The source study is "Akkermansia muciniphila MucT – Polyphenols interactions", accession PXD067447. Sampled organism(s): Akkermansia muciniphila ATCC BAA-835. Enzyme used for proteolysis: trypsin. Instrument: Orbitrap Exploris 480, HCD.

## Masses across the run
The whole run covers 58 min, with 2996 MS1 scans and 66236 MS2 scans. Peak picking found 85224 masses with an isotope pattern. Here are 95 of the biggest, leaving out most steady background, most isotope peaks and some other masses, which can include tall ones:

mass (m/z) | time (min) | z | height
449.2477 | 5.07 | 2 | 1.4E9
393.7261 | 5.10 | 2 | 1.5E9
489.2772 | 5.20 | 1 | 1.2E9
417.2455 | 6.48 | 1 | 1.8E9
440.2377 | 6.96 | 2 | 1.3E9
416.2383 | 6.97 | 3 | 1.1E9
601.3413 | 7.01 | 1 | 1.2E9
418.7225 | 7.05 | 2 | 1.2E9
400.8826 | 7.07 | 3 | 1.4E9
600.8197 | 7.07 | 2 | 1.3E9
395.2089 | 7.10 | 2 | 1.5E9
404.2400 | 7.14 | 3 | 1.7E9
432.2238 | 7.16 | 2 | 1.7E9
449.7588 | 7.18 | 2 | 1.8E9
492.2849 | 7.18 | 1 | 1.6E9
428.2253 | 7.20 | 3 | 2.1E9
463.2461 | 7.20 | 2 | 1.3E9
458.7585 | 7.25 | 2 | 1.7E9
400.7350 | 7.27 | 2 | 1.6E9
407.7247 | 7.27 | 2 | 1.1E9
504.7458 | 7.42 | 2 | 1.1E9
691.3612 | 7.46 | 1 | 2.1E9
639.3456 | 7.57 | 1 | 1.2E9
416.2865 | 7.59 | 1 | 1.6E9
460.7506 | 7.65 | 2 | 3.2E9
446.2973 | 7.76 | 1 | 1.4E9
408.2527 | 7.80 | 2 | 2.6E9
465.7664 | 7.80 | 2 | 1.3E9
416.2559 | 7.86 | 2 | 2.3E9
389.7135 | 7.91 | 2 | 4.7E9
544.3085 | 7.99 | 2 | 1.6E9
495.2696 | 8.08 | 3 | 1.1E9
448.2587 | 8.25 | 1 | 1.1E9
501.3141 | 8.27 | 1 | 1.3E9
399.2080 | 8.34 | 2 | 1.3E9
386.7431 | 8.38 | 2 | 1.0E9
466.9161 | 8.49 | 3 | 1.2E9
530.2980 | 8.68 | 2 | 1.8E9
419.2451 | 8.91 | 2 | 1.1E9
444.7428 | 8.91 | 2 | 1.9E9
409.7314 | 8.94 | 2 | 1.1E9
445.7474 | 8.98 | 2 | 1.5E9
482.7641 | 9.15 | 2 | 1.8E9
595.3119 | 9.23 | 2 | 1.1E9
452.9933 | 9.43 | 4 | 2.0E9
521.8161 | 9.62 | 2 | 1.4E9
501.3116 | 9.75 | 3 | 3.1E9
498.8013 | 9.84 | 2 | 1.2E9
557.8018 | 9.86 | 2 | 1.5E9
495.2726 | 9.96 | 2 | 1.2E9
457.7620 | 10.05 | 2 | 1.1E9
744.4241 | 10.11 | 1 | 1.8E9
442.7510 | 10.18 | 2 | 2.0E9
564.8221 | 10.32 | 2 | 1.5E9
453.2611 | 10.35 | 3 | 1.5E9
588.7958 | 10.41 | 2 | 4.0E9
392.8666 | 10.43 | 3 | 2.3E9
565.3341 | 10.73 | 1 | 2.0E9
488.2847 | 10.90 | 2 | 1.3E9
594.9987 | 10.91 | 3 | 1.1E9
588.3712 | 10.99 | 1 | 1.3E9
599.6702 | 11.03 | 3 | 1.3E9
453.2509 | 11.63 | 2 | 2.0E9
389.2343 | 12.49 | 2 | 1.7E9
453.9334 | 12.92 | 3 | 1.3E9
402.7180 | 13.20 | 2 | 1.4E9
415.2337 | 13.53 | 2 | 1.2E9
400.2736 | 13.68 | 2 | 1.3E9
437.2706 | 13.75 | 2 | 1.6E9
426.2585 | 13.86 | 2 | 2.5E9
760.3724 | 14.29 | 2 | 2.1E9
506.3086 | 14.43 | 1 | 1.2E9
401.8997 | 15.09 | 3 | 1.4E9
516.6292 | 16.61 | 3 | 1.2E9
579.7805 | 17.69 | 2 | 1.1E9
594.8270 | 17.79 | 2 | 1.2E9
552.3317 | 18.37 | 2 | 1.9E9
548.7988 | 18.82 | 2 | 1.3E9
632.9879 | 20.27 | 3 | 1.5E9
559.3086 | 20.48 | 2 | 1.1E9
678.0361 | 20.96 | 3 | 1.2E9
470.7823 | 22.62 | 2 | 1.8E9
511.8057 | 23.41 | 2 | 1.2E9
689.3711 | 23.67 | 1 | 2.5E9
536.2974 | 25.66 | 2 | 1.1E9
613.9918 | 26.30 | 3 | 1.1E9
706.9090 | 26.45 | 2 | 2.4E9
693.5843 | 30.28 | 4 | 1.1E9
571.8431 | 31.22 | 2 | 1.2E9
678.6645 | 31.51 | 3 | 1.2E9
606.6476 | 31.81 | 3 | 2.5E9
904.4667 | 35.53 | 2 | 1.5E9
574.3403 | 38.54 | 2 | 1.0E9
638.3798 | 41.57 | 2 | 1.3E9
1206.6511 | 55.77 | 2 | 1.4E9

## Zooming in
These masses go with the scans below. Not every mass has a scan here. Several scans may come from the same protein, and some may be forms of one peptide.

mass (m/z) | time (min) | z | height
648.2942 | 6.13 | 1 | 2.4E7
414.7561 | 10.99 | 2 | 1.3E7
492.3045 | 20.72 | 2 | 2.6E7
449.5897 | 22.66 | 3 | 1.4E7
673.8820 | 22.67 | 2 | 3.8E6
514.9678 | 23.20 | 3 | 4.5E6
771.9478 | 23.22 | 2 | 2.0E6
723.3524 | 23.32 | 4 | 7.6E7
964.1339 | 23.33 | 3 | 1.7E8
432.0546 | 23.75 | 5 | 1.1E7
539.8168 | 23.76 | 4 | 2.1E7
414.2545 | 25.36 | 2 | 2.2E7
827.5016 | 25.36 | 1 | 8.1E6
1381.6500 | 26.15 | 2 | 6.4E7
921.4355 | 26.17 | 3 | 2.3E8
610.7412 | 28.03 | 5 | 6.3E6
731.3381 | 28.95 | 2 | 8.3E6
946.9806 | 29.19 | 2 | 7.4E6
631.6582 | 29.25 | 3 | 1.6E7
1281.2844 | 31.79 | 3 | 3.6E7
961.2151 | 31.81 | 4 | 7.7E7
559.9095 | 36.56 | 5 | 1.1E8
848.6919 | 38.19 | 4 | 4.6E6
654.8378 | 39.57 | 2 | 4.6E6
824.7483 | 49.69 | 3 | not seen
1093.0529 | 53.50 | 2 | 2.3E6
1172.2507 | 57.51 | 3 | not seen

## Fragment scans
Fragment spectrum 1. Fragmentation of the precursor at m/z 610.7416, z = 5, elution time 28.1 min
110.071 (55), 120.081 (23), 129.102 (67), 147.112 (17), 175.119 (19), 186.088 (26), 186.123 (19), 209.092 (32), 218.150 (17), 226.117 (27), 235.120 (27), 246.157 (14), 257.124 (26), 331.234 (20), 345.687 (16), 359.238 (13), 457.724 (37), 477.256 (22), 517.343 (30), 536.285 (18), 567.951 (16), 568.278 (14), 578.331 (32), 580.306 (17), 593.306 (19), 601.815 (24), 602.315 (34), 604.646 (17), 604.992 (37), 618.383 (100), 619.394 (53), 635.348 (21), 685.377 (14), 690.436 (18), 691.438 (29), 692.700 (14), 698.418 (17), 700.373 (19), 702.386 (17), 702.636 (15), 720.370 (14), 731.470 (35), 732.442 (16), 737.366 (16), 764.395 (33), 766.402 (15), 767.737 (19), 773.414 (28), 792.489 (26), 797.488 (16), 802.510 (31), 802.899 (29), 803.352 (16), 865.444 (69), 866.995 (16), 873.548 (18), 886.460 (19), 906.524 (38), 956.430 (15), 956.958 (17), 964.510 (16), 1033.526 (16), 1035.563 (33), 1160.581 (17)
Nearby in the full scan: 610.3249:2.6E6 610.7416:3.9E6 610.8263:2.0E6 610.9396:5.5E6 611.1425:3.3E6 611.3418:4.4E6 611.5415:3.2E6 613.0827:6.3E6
Annotation: none
ID: unidentified
Part of the spectrum fits: AANVTEVVFDR [z=2] - 175.119 y1, 257.124 b3, 536.285 y4, 635.348 y5, 764.395 y6, 865.444 y7, 964.510 y8

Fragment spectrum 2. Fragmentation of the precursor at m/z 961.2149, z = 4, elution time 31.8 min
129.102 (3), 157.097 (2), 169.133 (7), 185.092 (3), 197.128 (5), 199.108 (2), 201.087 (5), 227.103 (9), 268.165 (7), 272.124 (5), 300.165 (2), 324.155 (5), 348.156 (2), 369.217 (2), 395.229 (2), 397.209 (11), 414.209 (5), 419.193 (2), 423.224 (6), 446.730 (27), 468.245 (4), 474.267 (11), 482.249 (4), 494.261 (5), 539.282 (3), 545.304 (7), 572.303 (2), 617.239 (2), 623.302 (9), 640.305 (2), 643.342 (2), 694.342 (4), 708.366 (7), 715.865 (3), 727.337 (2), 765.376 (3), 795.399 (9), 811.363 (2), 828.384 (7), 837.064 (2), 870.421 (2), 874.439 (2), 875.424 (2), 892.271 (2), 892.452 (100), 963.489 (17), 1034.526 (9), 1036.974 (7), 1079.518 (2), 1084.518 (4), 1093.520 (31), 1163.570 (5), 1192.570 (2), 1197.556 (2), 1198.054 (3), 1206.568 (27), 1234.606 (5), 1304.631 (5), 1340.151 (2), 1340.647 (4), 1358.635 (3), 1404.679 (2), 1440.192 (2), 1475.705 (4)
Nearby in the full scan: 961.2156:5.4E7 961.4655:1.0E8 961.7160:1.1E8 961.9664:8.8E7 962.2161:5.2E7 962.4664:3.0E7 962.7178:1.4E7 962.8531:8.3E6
Annotation: 474.267 y4, 545.304 y5 +A, 708.366 y6 +Y, 795.399 y7 +S, 892.452 y8 +P, 446.730 y8++, 963.489 y9 +A, 482.249 y9++, 1034.526 y10 +A, 1163.570 y11 +E, 1234.606 y12 +A, 715.865 y14++ +PV, 300.165 b3 +GNK, 414.209 b4 +N, 640.305 b6 +PE, 727.337 b7 +S, 828.384 b8 +T, 1036.974 b19++, 1093.520 b20++ +I, 1206.568 b22++ +PE, 837.064 b23+++ +P, 1304.631 b24++ +V, 1340.151 b25++ +A, 1440.192 b27++ +EA, 1475.705 b28++ +A, 874.439 y8-H2O, 875.424 y8-NH3, 811.363 b8-NH3, 1084.518 b20-H2O++, 1197.556 b22-H2O++, 1198.054 b22-NH3++, 157.097 int PS-CO, 169.133 int PV-CO, 185.092 int PS, 197.128 int PV, 199.108 int TP, 201.087 int AE, 227.103 int PE, 268.165 int PVA, 272.124 int AEA, 324.155 int PEP, 348.156 int PSY, 397.209 int EPVA, 419.193 int APSY, 423.224 int PEPV, 468.245 int PVAEA, 494.261 int PEPVA, 539.282 int PVAEAA, 617.239 int PSWMD, 623.302 int PEPVAE, 1340.647 b25++ 13C
ID: GNKNPESTPSWMDVAKSQDIPEPVAEAAPSYAPTTR
ID confidence: almost certain, 99%
Not ruled out: none close
Source protein: Polymer-forming cytoskeletal protein (Amuc_1454, B2UL03)

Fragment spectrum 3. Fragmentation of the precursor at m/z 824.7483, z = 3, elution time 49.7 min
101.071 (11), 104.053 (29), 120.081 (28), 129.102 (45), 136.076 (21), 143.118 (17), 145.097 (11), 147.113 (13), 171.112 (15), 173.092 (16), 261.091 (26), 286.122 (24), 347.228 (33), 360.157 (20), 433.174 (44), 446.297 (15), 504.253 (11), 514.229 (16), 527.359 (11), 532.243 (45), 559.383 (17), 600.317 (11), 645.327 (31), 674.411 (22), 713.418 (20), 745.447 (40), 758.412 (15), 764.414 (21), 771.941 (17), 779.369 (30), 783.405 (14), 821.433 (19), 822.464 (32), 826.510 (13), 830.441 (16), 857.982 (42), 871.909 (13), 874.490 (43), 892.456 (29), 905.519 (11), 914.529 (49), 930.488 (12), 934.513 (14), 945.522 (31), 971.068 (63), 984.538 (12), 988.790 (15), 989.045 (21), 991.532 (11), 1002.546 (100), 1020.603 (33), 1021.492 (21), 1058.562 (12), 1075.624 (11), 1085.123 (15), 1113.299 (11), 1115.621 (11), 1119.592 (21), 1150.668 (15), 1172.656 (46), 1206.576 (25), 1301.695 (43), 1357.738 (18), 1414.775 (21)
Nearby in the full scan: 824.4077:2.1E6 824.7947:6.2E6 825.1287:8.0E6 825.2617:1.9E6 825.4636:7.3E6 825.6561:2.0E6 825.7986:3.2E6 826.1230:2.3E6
Annotation: 779.369 y7, 892.456 y8 +L, 1021.492 y9 +E, 1206.576 y11 +GQ, 764.414 b6, 821.433 b7 +G, 934.513 b8 +L, 991.532 b9 +G, 1119.592 b10 +Q, 101.071 Imm-Q, 104.053 Imm-M, 120.081 Imm-F, 136.076 Imm-Y
ID: MRYTVIGLGQFGQELCTELSAR
ID confidence: highly likely, 90%
Not ruled out: none close
Source protein: TrkA-N domain protein (Amuc_0807, B2UQA5)
Another precursor seems to contribute: ATMEVILATKIEGLGAEADLVTVK [z=3] - 147.113 y1, 173.092 b2, 347.228 y3, 433.174 b4, 446.297 y4, 532.243 b5, 559.383 y5, 645.327 b6, 674.411 y6, 745.447 y7, 758.412 b7, 874.490 y8, 930.488 b9, 945.522 y9, 1002.546 y10, 1115.621 y11, 1172.656 y12, 1301.695 y13, 1357.738 b13, 1414.775 y14

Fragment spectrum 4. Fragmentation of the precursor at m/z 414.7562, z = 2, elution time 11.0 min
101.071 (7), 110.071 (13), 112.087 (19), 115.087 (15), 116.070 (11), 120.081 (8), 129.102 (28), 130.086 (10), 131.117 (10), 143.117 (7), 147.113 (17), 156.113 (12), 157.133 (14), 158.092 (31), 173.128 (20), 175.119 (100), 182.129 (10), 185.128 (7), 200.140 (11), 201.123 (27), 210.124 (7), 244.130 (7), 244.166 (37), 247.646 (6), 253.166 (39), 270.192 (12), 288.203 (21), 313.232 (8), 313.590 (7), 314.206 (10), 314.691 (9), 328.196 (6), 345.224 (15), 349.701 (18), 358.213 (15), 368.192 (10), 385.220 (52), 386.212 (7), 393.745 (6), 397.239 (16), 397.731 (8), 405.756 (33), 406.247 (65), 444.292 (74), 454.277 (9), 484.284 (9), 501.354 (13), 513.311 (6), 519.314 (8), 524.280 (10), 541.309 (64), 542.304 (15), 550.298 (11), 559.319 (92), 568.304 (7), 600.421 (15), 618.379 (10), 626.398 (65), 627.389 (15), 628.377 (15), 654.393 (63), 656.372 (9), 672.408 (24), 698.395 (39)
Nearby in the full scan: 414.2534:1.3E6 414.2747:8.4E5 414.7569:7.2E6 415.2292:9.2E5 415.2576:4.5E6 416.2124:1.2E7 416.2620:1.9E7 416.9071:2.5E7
Annotation: 175.119 y1 +R, 288.203 y2 +L, 345.224 y3 +G, 444.292 y4 +V, 559.319 y5 +D, 358.213 y6++ +R, 270.192 b2 +LR, 385.220 b3 +D, 484.284 b4 +V, 541.309 b5 +G, 654.393 b6 +L, 158.092 y1-NH3, 328.196 y3-NH3, 698.395 y6-NH3, 349.701 y6-NH3++, 253.166 b2-NH3, 368.192 b3-NH3, 524.280 b5-NH3, 513.311 a5, 626.398 a6, 406.247 p-NH3++, 112.087 Imm-R-NH3
ID: LRDVGLR
ID confidence: almost certain, 99%
Not ruled out: none close
Source protein: TrkA-N domain protein (Amuc_0807, B2UQA5)

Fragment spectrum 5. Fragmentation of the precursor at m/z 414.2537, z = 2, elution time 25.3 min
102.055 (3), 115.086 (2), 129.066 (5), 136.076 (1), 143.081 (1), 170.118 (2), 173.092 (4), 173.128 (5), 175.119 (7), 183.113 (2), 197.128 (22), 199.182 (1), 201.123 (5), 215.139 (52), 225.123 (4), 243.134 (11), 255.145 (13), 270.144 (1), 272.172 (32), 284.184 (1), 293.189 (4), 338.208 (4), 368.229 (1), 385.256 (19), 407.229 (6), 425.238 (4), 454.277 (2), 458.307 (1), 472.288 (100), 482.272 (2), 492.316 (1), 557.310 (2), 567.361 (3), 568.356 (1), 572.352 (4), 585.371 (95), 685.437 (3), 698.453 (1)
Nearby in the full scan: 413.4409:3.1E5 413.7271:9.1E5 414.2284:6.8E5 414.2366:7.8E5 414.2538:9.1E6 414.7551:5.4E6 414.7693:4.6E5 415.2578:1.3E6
Annotation: 175.119 y1 +R, 272.172 y2 +P, 385.256 y3 +I, 472.288 y4 +S, 585.371 y5 +L, 293.189 y5++, 698.453 y6 +I, 243.134 b2 +EI, 255.145 y2-NH3, 368.229 y3-NH3, 454.277 y4-H2O, 567.361 y5-H2O, 284.184 y5-H2O++, 225.123 b2-H2O, 338.208 b3-H2O, 425.238 b4-H2O, 102.055 a1, 215.139 a2, 173.128 int LS-CO, 183.113 int LS-H2O, 201.123 int LS
ID: EILSIPR
ID confidence: almost certain, 99%
Not ruled out: none close
Source protein: TrkA-N domain protein (Amuc_0807, B2UQA5)

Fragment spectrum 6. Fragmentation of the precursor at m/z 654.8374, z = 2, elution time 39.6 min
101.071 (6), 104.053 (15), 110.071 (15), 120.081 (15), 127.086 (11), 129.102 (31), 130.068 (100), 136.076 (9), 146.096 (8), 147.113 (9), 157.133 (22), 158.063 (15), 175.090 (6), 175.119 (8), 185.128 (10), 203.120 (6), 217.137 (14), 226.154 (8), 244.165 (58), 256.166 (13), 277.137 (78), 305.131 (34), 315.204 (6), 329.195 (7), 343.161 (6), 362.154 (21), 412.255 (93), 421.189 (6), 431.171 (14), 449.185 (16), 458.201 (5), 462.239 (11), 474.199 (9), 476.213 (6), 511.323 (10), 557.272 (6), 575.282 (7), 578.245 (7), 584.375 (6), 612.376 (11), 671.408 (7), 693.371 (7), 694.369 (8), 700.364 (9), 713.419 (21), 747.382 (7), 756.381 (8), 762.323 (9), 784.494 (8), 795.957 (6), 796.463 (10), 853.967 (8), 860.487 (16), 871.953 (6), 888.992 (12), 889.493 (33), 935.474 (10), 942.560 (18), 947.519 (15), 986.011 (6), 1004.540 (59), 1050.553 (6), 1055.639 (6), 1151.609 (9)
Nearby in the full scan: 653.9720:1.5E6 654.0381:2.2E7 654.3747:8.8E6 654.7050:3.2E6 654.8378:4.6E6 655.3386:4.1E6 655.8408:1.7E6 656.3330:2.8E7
Annotation: 147.113 y1 +K, 244.165 y2 +P, 315.204 y3 +A, 412.255 y4 +P, 511.323 y5 +V, 612.376 y6 +T, 713.419 y7 +T, 860.487 y8 +F, 947.519 y9 +S, 1004.540 y10 +G, 1151.609 y11 +F, 158.063 b1 +[Delta:H(2)C(2)]-M, 305.131 b2 +F, 362.154 b3 +G, 449.185 b4 +S, 129.102 y1-H2O, 226.154 y2-H2O, 431.171 b4-H2O, 578.245 b5-H2O, 130.068 a1, 277.137 a2, 421.189 a4, 104.053 Imm-M, 120.081 Imm-F
ID: [Delta:H(2)C(2)]-MFGSFTTVPAPK
ID confidence: highly likely, 90%
Not ruled out: none close
Source protein: Polymer-forming cytoskeletal protein (Amuc_1454, B2UL03)

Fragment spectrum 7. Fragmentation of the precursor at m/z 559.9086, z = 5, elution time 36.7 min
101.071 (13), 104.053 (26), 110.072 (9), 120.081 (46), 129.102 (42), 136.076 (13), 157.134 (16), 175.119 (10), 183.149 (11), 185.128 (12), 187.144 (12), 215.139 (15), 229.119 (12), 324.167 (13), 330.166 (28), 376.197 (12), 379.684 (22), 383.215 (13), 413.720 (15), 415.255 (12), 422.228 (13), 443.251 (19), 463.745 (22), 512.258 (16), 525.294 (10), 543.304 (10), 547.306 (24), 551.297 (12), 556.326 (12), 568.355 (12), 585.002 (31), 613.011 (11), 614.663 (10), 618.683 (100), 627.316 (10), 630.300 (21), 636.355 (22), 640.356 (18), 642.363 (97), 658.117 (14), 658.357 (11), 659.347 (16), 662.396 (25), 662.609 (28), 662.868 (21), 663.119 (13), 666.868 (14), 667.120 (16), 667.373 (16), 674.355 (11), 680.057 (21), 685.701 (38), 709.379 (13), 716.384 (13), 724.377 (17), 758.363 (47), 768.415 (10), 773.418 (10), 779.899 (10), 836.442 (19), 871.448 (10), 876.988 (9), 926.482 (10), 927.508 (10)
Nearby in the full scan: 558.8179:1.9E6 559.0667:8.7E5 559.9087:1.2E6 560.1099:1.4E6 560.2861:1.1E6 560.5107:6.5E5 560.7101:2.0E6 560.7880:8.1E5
Annotation: none
ID: unassigned

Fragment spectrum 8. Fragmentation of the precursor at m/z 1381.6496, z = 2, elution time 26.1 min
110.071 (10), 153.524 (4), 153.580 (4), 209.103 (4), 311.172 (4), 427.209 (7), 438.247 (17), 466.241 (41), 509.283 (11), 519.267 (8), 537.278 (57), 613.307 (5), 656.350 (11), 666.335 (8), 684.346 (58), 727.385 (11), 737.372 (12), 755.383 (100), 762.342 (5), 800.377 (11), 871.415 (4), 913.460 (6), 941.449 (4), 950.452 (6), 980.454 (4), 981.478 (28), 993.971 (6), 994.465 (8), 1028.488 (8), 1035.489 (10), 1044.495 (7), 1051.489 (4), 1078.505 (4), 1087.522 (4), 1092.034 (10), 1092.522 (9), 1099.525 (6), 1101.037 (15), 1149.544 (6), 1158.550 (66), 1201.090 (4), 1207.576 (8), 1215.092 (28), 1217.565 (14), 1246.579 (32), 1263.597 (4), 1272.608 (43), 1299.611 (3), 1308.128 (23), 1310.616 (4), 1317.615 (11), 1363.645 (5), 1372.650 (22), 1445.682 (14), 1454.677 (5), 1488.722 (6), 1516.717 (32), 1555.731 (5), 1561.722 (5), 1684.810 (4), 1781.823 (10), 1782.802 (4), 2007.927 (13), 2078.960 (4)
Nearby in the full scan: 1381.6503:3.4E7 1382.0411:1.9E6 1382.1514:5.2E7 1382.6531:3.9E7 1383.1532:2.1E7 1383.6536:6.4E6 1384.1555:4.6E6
Annotation: 1078.505 y10, 1149.544 y11 +A, 1246.579 y12 +P, 1317.615 y13 +A, 1454.677 y14 +H, 1555.731 y15 +T, 1781.823 y17 +PE, 2007.927 y19 +PE, 2078.960 y20 +A, 1217.565 y23++ +HAF, 1310.616 y25++ +SV, 466.241 b5, 537.278 b6 +A, 684.346 b7 +F, 755.383 b8 +A, 981.478 b10 +PE, 1207.576 b12 +PE, 1445.682 b14 +TH, 1516.717 b15 +A, 1684.810 b17 +PA, 950.452 b19++ +SQ, 993.971 b20++ +S, 1044.495 b21++ +T, 1101.037 b22++ +L, 1158.550 b23++ +D, 1215.092 b24++ +I, 1272.608 b25++ +D, 1308.128 b26++ +A, 1299.611 y13-H2O, 311.172 b4-H2O, 519.267 b6-H2O, 666.335 b7-H2O, 737.372 b8-H2O, 941.449 b19-H2O++, 1035.489 b21-H2O++, 1092.034 b22-H2O++, 1092.522 b22-NH3++, 1263.597 b25-H2O++, 438.247 a5, 509.283 a6, 656.350 a7, 727.385 a8, 1488.722 a15, 1372.650 p-H2O++, 209.103 int HA, 427.209 int HAFA, 110.071 Imm-H, 994.465 b20++ 13C
ID: AASVHAFAPEPETHAPASQSTLDIDAE
ID confidence: almost certain, 99%
Not ruled out: none close
Source protein: Polymer-forming cytoskeletal protein (Amuc_1454, B2UL03)

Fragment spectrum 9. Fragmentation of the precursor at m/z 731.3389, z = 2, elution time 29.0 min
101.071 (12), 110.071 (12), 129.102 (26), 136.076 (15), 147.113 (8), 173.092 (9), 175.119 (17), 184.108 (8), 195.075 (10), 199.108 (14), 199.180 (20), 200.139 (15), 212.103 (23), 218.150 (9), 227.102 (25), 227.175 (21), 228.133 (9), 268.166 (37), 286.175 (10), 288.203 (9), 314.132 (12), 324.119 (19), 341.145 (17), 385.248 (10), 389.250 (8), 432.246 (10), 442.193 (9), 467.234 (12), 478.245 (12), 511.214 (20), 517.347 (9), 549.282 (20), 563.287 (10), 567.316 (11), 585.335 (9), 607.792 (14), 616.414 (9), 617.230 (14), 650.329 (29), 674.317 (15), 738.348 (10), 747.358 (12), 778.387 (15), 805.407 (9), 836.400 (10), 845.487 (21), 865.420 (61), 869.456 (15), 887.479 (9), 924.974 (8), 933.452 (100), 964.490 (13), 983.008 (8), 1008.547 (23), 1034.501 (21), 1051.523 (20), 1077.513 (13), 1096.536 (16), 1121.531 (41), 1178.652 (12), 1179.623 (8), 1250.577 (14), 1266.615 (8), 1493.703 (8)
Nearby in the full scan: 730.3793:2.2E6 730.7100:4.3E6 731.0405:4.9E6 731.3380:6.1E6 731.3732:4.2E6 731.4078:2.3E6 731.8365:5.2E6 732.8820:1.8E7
Annotation: 147.113 y1 +K, 218.150 y2 +A, 432.246 y4 +DV, 563.287 y5 +M, 836.400 y7 +SW, 933.452 y8 +P, 467.234 y8++, 1034.501 y9 +T, 1121.531 y10 +S, 1250.577 y11 +E, 674.317 y12++ +P, 212.103 b2 +NP, 341.145 b3 +E, 129.102 y1-H2O, 200.139 y2-H2O, 195.075 b2-NH3, 324.119 b3-NH3, 511.214 b5-H2O, 184.108 a2, 314.132 int PES
ID: NPESTPSWMDVAK
ID confidence: almost certain, 99%
Not ruled out: none close
Source protein: Polymer-forming cytoskeletal protein (Amuc_1454, B2UL03)

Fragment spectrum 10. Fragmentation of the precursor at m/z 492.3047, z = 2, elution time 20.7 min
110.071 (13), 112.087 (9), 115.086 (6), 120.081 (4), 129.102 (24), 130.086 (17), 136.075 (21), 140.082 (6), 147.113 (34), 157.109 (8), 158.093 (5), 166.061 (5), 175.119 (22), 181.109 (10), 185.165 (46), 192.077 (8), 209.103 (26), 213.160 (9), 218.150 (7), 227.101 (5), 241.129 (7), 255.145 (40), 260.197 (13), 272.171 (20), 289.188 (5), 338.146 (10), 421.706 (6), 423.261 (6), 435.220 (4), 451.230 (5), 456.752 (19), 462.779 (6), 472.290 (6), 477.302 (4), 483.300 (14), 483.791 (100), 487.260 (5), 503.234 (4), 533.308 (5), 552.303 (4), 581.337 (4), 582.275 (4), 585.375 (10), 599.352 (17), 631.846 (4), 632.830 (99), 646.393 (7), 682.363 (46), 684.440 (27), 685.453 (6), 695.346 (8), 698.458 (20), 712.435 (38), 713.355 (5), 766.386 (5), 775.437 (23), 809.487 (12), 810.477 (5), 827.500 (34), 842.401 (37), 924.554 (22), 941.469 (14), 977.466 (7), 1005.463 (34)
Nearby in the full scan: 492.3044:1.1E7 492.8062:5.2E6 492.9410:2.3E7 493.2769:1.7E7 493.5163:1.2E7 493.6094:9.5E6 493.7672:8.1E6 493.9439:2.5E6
Compared with scan 5, the neutral mass is about 156.10 Da heavier. Shared peaks include scan 5's y1, y2, y4, y5 and y6.
Annotation: 175.119 y1 +R, 272.171 y2 +P, 472.290 y4 +SI, 585.375 y5 +L, 698.458 y6 +I, 827.500 y7 +E, 599.352 b5, 712.435 b6 +I, 809.487 b7 +P, 157.109 y1-H2O, 158.093 y1-NH3, 255.145 y2-NH3, 810.477 y7-NH3, 581.337 b5-H2O, 684.440 a6, 483.300 p-H2O++, 483.791 p-NH3++, 112.087 Imm-R-NH3
ID: REILSIPR
ID confidence: almost certain, 99%
Not ruled out: none close
Source protein: TrkA-N domain protein (Amuc_0807, B2UQA5)

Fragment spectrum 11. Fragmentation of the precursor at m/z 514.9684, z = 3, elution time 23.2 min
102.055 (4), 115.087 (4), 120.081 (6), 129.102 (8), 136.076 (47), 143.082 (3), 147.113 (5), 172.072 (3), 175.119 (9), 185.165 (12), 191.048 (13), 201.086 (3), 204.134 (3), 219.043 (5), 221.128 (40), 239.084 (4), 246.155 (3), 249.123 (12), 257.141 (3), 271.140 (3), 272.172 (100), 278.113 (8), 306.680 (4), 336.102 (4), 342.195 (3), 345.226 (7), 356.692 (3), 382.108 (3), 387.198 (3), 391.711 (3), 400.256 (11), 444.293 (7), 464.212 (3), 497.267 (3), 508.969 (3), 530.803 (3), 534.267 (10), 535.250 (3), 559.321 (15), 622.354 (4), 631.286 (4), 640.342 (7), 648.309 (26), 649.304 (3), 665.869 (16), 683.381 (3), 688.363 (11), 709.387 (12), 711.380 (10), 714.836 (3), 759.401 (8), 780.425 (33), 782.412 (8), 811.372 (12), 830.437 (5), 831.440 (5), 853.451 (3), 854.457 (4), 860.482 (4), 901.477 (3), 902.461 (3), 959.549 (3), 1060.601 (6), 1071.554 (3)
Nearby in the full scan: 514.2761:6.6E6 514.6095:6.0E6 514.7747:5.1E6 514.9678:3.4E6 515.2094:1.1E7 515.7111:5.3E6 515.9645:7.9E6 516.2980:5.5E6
Annotation: 147.113 y1 +K, 860.482 y7, 959.549 y8 +V, 1060.601 y9 +T, 530.803 y9++, 665.869 y12++ +GNV, 129.102 y1-H2O, 185.165 a2, 102.055 Imm-E
ID: VIGNVTVTDRVELK
ID confidence: highly likely, 90%
Not ruled out: none close
Source protein: Polymer-forming cytoskeletal protein (Amuc_1454, B2UL03)
Another precursor seems to contribute: DCYNFDPR [z=2] - 175.119 y1, 219.043 b2, 272.172 y2, 382.108 b3, 387.198 y3, 534.267 y4, 648.309 y5, 811.372 y6

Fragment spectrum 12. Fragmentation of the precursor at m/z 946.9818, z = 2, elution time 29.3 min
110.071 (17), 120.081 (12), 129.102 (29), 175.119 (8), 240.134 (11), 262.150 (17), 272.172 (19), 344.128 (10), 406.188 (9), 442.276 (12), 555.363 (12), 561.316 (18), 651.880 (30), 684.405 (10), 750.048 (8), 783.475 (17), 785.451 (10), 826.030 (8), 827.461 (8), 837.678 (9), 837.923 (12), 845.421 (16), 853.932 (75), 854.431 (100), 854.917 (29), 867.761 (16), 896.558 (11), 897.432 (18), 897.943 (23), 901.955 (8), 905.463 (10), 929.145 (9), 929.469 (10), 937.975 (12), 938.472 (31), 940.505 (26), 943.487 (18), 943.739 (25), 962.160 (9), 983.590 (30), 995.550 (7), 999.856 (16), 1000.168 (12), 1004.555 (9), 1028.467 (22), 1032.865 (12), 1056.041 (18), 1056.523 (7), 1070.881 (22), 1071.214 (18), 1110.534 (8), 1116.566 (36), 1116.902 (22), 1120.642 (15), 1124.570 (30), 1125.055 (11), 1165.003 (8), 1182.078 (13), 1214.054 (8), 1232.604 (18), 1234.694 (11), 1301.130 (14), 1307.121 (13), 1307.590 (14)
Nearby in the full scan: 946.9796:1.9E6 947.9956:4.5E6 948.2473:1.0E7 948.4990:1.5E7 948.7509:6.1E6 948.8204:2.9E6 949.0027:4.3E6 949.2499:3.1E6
Annotation: 175.119 y1 +R, 272.172 y2 +P, 442.276 y4 +AV, 555.363 y5 +I, 684.405 y6 +E, 783.475 y7 +V, 896.558 y8 +I, 983.590 y9 +S, 1120.642 y10 +H, 1234.694 y11 +N, 853.932 y15++, 845.421 y15-NH3++, 937.975 p-H2O++, 938.472 p-NH3++, 344.128 int PMD, 110.071 Imm-H, 854.431 y15++ 13C
ID: VSPMDENHSIVEIAVPR
ID confidence: almost certain, 99%
Not ruled out: none close
Source protein: TrkA-N domain protein (Amuc_0807, B2UQA5)

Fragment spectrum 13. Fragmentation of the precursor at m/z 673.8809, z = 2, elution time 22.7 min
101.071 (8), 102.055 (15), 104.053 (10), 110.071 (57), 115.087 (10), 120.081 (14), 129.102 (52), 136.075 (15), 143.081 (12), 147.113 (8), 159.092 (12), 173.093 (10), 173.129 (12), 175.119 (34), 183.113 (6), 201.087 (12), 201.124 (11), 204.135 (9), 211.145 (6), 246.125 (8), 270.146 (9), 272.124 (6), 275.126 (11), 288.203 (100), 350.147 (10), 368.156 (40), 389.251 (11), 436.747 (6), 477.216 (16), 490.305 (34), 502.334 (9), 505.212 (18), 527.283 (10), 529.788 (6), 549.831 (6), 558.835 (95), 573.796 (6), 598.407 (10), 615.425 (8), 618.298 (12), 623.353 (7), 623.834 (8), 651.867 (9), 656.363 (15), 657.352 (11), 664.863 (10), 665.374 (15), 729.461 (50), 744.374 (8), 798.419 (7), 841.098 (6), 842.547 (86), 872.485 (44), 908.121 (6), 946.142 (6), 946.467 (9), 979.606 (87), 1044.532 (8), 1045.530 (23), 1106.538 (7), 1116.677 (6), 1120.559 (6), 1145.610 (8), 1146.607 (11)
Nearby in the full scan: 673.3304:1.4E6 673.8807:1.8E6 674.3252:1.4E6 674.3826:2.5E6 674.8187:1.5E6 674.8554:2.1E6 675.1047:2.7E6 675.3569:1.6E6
Annotation: 175.119 y1 +R, 288.203 y2 +I, 389.251 y3 +T, 502.334 y4 +L, 615.425 y5 +L, 729.461 y6 +N, 842.547 y7 +L, 979.606 y8 +H, 490.305 y8++, 558.835 y9++ +H, 623.353 y10++ +E, 368.156 b3 +TEH, 505.212 b4 +H, 618.298 b5 +L, 549.831 y9-H2O++, 350.147 b3-H2O, 665.374 p-NH3++, 275.126 int HH, 102.055 Imm-E, 110.071 Imm-H
ID: TEHHLNLLTIR
ID confidence: almost certain, 99%
Not ruled out: none close
Source protein: TrkA-N domain protein (Amuc_0807, B2UQA5)

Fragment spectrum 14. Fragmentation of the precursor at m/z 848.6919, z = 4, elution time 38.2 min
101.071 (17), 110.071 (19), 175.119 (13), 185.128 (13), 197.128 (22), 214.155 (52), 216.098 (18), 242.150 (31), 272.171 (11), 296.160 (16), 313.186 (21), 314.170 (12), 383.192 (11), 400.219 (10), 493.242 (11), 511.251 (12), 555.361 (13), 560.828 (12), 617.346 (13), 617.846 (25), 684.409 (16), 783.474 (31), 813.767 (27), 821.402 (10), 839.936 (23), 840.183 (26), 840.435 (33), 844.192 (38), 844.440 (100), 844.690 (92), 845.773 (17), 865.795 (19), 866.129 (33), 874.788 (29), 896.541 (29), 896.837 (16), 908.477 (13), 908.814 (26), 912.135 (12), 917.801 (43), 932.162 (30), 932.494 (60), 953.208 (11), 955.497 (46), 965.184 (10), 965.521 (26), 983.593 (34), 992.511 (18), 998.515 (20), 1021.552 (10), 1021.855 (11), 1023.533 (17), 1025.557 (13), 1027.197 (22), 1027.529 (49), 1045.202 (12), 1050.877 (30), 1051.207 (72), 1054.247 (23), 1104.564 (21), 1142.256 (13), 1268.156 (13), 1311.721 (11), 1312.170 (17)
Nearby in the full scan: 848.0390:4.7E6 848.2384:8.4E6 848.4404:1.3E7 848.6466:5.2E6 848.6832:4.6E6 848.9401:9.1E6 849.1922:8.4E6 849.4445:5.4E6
Compared with scan 12, this peptide measures about 1498.79 Da heavier. The peaks in common include that scan's y1, y2, y5, y6, y7, y8 and y9.
Annotation: 175.119 y1 +R, 272.171 y2 +P, 555.361 y5 +IAV, 684.409 y6 +E, 783.474 y7 +V, 896.541 y8 +I, 983.593 y9 +S, 560.828 y10++ +H, 617.846 y11++ +N, 1268.156 y22++, 845.773 y22+++, 874.788 y23+++ +S, 917.801 y24+++ +E, 955.497 y25+++ +L, 1027.197 y27+++ +SQ, 1050.877 y28+++ +A, 242.150 b2 +QL, 313.186 b3 +A, 400.219 b4 +S, 296.160 b3-NH3, 383.192 b4-NH3, 511.251 b5-NH3, 101.071 a1, 214.155 a2, 844.192 p-H2O++++, 844.440 p-NH3++++, 185.128 int LA, 197.128 int VP, 216.098 int SQ, 314.170 int EIA, 110.071 Imm-H, 844.690 p-NH3++++ 13C, 1027.529 y27+++ 13C, 1051.207 y28+++ 13C
ID: QLASQLESPEFLRVSPMDENHSIVEIAVPR
ID confidence: almost certain, 99%
Not ruled out: none close
Source protein: TrkA-N domain protein (Amuc_0807, B2UQA5)

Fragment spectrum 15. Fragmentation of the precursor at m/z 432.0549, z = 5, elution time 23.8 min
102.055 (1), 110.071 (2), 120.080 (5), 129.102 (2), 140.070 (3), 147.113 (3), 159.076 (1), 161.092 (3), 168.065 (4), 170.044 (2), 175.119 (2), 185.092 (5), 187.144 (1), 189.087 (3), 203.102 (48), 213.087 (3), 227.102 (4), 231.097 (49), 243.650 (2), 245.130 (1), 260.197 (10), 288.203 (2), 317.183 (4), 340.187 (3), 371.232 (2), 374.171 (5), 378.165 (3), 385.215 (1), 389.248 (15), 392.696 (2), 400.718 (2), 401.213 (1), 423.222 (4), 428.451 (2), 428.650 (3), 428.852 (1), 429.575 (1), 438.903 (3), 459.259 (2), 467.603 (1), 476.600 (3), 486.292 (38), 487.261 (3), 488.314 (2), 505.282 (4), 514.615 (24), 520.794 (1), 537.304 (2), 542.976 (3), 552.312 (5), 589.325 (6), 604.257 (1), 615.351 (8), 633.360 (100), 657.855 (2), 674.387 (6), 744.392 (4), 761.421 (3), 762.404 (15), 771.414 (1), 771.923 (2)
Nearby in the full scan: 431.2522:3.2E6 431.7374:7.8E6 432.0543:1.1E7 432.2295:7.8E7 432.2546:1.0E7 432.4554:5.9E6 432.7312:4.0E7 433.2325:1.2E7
Relative to scan 13, the neutral mass is about 809.49 Da heavier. The peaks in common include that scan's y1, y2 and y3.
Annotation: 175.119 y1 +R, 288.203 y2 +I, 389.248 y3 +T, 385.215 b3 +LRD, 520.794 b9++, 589.325 b10++ +H, 657.855 b11++ +H, 438.903 b11+++, 476.600 b12+++ +L, 771.414 b13++ +N, 514.615 b13+++, 552.312 b14+++ +L, 762.404 b13-H2O++, 428.451 p-H2O^5, 428.650 p-NH3^5, 102.055 Imm-E, 110.071 Imm-H, 428.852 p-NH3^5 13C
ID: LRDVGLRTEHHLNLLTIR
ID confidence: almost certain, 99%
Not ruled out: none close
Source protein: TrkA-N domain protein (Amuc_0807, B2UQA5)
Another precursor seems to contribute: TEFPELK [z=2] - 147.113 y1, 231.097 b2, 260.197 y2, 378.165 b3, 486.292 y4, 604.257 b5, 633.360 y5

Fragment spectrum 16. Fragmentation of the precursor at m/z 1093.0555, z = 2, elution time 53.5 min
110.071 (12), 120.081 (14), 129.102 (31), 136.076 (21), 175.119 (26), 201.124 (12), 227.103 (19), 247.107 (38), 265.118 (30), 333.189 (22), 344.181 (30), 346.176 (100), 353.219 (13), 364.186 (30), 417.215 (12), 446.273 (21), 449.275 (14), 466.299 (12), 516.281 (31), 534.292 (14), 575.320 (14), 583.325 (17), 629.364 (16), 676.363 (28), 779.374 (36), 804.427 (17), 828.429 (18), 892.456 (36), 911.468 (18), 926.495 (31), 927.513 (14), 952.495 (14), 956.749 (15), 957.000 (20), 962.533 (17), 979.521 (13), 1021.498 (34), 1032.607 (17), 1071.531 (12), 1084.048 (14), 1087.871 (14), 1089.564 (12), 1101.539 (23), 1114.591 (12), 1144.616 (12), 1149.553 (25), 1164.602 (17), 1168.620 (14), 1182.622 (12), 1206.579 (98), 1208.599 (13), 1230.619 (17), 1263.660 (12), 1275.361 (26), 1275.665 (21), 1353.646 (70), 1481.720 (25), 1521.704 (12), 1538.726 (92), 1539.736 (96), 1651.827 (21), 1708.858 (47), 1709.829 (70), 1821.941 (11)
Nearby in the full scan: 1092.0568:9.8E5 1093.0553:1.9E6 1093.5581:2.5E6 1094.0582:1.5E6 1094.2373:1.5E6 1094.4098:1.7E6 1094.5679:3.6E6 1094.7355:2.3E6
Against scan 3, this peptide measures about 287.13 Da lighter. The peaks in common include scan 3's y7, y8, y9 and y11.
Annotation: 175.119 y1 +R, 333.189 y3 +SA, 446.273 y4 +L, 575.320 y5 +E, 676.363 y6 +T, 779.374 y7 +C, 892.456 y8 +L, 1021.498 y9 +E, 1149.553 y10 +Q, 1206.579 y11 +G, 1353.646 y12 +F, 1481.720 y13 +Q, 1538.726 y14 +G, 1651.827 y15 +L, 911.468 y17++ +IG, 265.118 b2 +YT, 364.186 b3 +V, 534.292 b5 +IG, 979.521 b9, 1164.602 b11 +GQ, 1521.704 y14-NH3, 952.495 y18-NH3++, 247.107 b2-H2O, 346.176 b3-H2O, 516.281 b5-H2O, 629.364 b6-H2O, 1084.048 p-H2O++, 201.124 int TV, 344.181 int TEL, 120.081 Imm-F, 136.076 Imm-Y, 1539.736 y14 13C
ID: YTVIGLGQFGQELCTELSAR
ID confidence: almost certain, 99%
Not ruled out: none close
Source protein: TrkA-N domain protein (Amuc_0807, B2UQA5)

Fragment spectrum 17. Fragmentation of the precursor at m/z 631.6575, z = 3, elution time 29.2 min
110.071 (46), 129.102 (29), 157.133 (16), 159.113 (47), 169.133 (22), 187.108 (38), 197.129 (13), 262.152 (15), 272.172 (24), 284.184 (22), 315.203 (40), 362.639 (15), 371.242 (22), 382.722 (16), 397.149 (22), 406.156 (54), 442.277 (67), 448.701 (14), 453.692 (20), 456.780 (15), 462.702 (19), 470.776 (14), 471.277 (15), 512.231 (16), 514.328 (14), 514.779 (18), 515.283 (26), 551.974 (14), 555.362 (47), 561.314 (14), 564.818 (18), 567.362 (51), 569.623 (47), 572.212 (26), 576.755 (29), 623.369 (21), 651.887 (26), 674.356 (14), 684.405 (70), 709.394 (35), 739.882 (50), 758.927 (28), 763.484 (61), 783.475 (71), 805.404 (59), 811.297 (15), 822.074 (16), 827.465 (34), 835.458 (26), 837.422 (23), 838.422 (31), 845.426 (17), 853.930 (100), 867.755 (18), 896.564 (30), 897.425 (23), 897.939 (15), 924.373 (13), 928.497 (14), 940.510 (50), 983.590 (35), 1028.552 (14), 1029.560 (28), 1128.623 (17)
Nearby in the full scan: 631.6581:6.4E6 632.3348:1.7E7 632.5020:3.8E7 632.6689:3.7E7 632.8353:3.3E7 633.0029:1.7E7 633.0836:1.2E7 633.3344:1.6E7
The same neutral mass as scan 12, at another charge and at about the same time. The peaks in common include that scan's y2, y4, y5, y6, y7, y8, y9 and y15++.
Annotation: 272.172 y2 +PR, 371.242 y3 +V, 442.277 y4 +A, 555.362 y5 +I, 684.405 y6 +E, 783.475 y7 +V, 896.564 y8 +I, 983.590 y9 +S, 739.882 y13++, 805.404 y14++ +M, 853.930 y15++ +P, 569.623 y15+++, 187.108 b2 +VS, 845.426 y15-NH3++, 159.113 a2, 110.071 Imm-H
ID: VSPMDENHSIVEIAVPR
ID confidence: almost certain, 99%
Not ruled out: none close
Source protein: TrkA-N domain protein (Amuc_0807, B2UQA5)
Another precursor seems to contribute: SSVKKEPALIYDMLPAK [z=3] - 315.203 y3, 674.356 y6, 827.465 b8, 837.422 y7

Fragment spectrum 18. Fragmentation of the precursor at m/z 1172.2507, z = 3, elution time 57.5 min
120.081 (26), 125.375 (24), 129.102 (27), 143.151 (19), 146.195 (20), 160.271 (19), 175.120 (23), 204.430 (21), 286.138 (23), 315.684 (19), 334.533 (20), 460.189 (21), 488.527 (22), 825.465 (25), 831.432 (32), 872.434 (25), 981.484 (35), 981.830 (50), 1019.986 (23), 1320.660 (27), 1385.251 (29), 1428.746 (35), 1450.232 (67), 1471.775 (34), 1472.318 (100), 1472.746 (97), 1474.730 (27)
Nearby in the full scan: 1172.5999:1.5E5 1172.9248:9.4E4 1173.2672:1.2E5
Annotation: none
ID: none found

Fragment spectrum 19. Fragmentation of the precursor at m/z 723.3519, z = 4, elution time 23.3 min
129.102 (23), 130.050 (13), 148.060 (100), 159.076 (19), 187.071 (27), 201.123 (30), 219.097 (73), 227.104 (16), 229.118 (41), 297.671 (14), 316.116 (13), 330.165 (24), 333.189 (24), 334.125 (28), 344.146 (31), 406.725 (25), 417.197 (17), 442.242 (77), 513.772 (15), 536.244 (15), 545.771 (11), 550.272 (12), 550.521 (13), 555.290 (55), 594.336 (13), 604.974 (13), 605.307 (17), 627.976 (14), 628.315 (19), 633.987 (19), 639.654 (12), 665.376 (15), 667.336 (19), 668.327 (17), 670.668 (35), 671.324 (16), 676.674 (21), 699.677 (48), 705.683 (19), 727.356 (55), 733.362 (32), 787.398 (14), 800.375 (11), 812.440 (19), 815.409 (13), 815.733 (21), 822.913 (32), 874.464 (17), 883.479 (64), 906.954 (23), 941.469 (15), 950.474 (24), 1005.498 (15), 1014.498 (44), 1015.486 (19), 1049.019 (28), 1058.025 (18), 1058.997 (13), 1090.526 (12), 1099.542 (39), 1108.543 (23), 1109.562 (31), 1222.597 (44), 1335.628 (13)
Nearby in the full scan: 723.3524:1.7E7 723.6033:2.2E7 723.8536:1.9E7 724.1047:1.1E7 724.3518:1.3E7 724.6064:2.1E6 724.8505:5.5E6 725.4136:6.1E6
Relative to scan 8, the neutral mass is about 128.09 Da heavier. Shifted by that mass: that scan's b5 to 594.336 (b6 here), b6 to 665.376 (b7 here), b7 to 812.440 (b8 here), b8 to 883.479 (b9 here), b10 to 1109.562 (b11 here).
Annotation: 148.060 y1 +E, 219.097 y2 +A, 334.125 y3 +D, 594.336 b6, 297.671 b6++, 665.376 b7 +A, 333.189 b7++, 812.440 b8 +F, 406.725 b8++, 883.479 b9 +A, 442.242 b9++, 1109.562 b11 +PE, 555.290 b11++, 787.398 b15++, 822.913 b16++ +A, 906.954 b18++ +PA, 604.974 b18+++, 950.474 b19++ +S, 633.987 b19+++, 1014.498 b20++ +Q, 676.674 b20+++, 1058.025 b21++ +S, 705.683 b21+++, 1108.543 b22++ +T, 1222.597 b24++ +LD, 815.409 b24+++, 130.050 y1-H2O, 316.116 y3-H2O, 941.469 b19-H2O++, 1005.498 b20-H2O++, 1049.019 b21-H2O++, 1099.542 b22-H2O++, 159.076 int AS, 187.071 int DA, 201.123 int LD-CO, 227.104 int PE, 229.118 int LD, 330.165 int TLD, 344.146 int DID, 417.197 int STLD, 536.244 int PETHA, 605.307 b18+++ 13C
ID: KAASVHAFAPEPETHAPASQSTLDIDAE
ID confidence: almost certain, 99%
Not ruled out: none close
Source protein: Polymer-forming cytoskeletal protein (Amuc_1454, B2UL03)

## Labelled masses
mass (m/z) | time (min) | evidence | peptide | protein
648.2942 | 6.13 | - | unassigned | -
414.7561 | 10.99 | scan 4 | LRDVGLR | TrkA-N domain protein (B2UQA5)
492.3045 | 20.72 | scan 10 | REILSIPR | TrkA-N domain protein (B2UQA5)
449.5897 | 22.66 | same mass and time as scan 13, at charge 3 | TEHHLNLLTIR | TrkA-N domain protein (B2UQA5)
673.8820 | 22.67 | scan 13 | TEHHLNLLTIR | TrkA-N domain protein (B2UQA5)
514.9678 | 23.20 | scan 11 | VIGNVTVTDRVELK | Polymer-forming cytoskeletal protein (B2UL03)
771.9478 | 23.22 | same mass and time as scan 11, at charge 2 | VIGNVTVTDRVELK | Polymer-forming cytoskeletal protein (B2UL03)
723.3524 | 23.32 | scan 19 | KAASVHAFAPEPETHAPASQSTLDIDAE | Polymer-forming cytoskeletal protein (B2UL03)
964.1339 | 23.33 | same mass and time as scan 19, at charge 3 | KAASVHAFAPEPETHAPASQSTLDIDAE | Polymer-forming cytoskeletal protein (B2UL03)
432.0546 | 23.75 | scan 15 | LRDVGLRTEHHLNLLTIR | TrkA-N domain protein (B2UQA5)
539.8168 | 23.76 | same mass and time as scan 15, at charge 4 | LRDVGLRTEHHLNLLTIR | TrkA-N domain protein (B2UQA5)
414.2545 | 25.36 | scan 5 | EILSIPR | TrkA-N domain protein (B2UQA5)
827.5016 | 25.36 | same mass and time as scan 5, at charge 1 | EILSIPR | TrkA-N domain protein (B2UQA5)
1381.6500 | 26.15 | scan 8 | AASVHAFAPEPETHAPASQSTLDIDAE | Polymer-forming cytoskeletal protein (B2UL03)
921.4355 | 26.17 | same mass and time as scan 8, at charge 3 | AASVHAFAPEPETHAPASQSTLDIDAE | Polymer-forming cytoskeletal protein (B2UL03)
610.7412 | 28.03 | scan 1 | unassigned | -
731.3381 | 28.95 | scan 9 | NPESTPSWMDVAK | Polymer-forming cytoskeletal protein (B2UL03)
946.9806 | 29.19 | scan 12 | VSPMDENHSIVEIAVPR | TrkA-N domain protein (B2UQA5)
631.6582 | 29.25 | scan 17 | VSPMDENHSIVEIAVPR | TrkA-N domain protein (B2UQA5)
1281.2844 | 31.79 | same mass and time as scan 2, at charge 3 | GNKNPESTPSWMDVAKSQDIPEPVAEAAPSYAPTTR | Polymer-forming cytoskeletal protein (B2UL03)
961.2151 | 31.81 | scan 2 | GNKNPESTPSWMDVAKSQDIPEPVAEAAPSYAPTTR | Polymer-forming cytoskeletal protein (B2UL03)
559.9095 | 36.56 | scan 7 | unassigned | -
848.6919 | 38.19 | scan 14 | QLASQLESPEFLRVSPMDENHSIVEIAVPR | TrkA-N domain protein (B2UQA5)
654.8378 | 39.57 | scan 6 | [Delta:H(2)C(2)]-MFGSFTTVPAPK | Polymer-forming cytoskeletal protein (B2UL03)
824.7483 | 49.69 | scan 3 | MRYTVIGLGQFGQELCTELSAR | TrkA-N domain protein (B2UQA5)
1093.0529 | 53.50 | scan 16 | YTVIGLGQFGQELCTELSAR | TrkA-N domain protein (B2UQA5)
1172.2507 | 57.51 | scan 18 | unassigned | -

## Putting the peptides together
- Scans 2, 6, 8, 9, 11 and 19: 6 peptides of Polymer-forming cytoskeletal protein (Amuc_1454, B2UL03). These scans cover residues 1-48, 112-125 and 168-195 of its 195 residues.
- Scans 3, 4, 5, 10, 12, 13, 14, 15, 16 and 17: 9 peptides of TrkA-N domain protein (Amuc_0807, B2UQA5). These scans cover residues 1-22, 125-154, 161-178 and 189-196 of its 234 residues.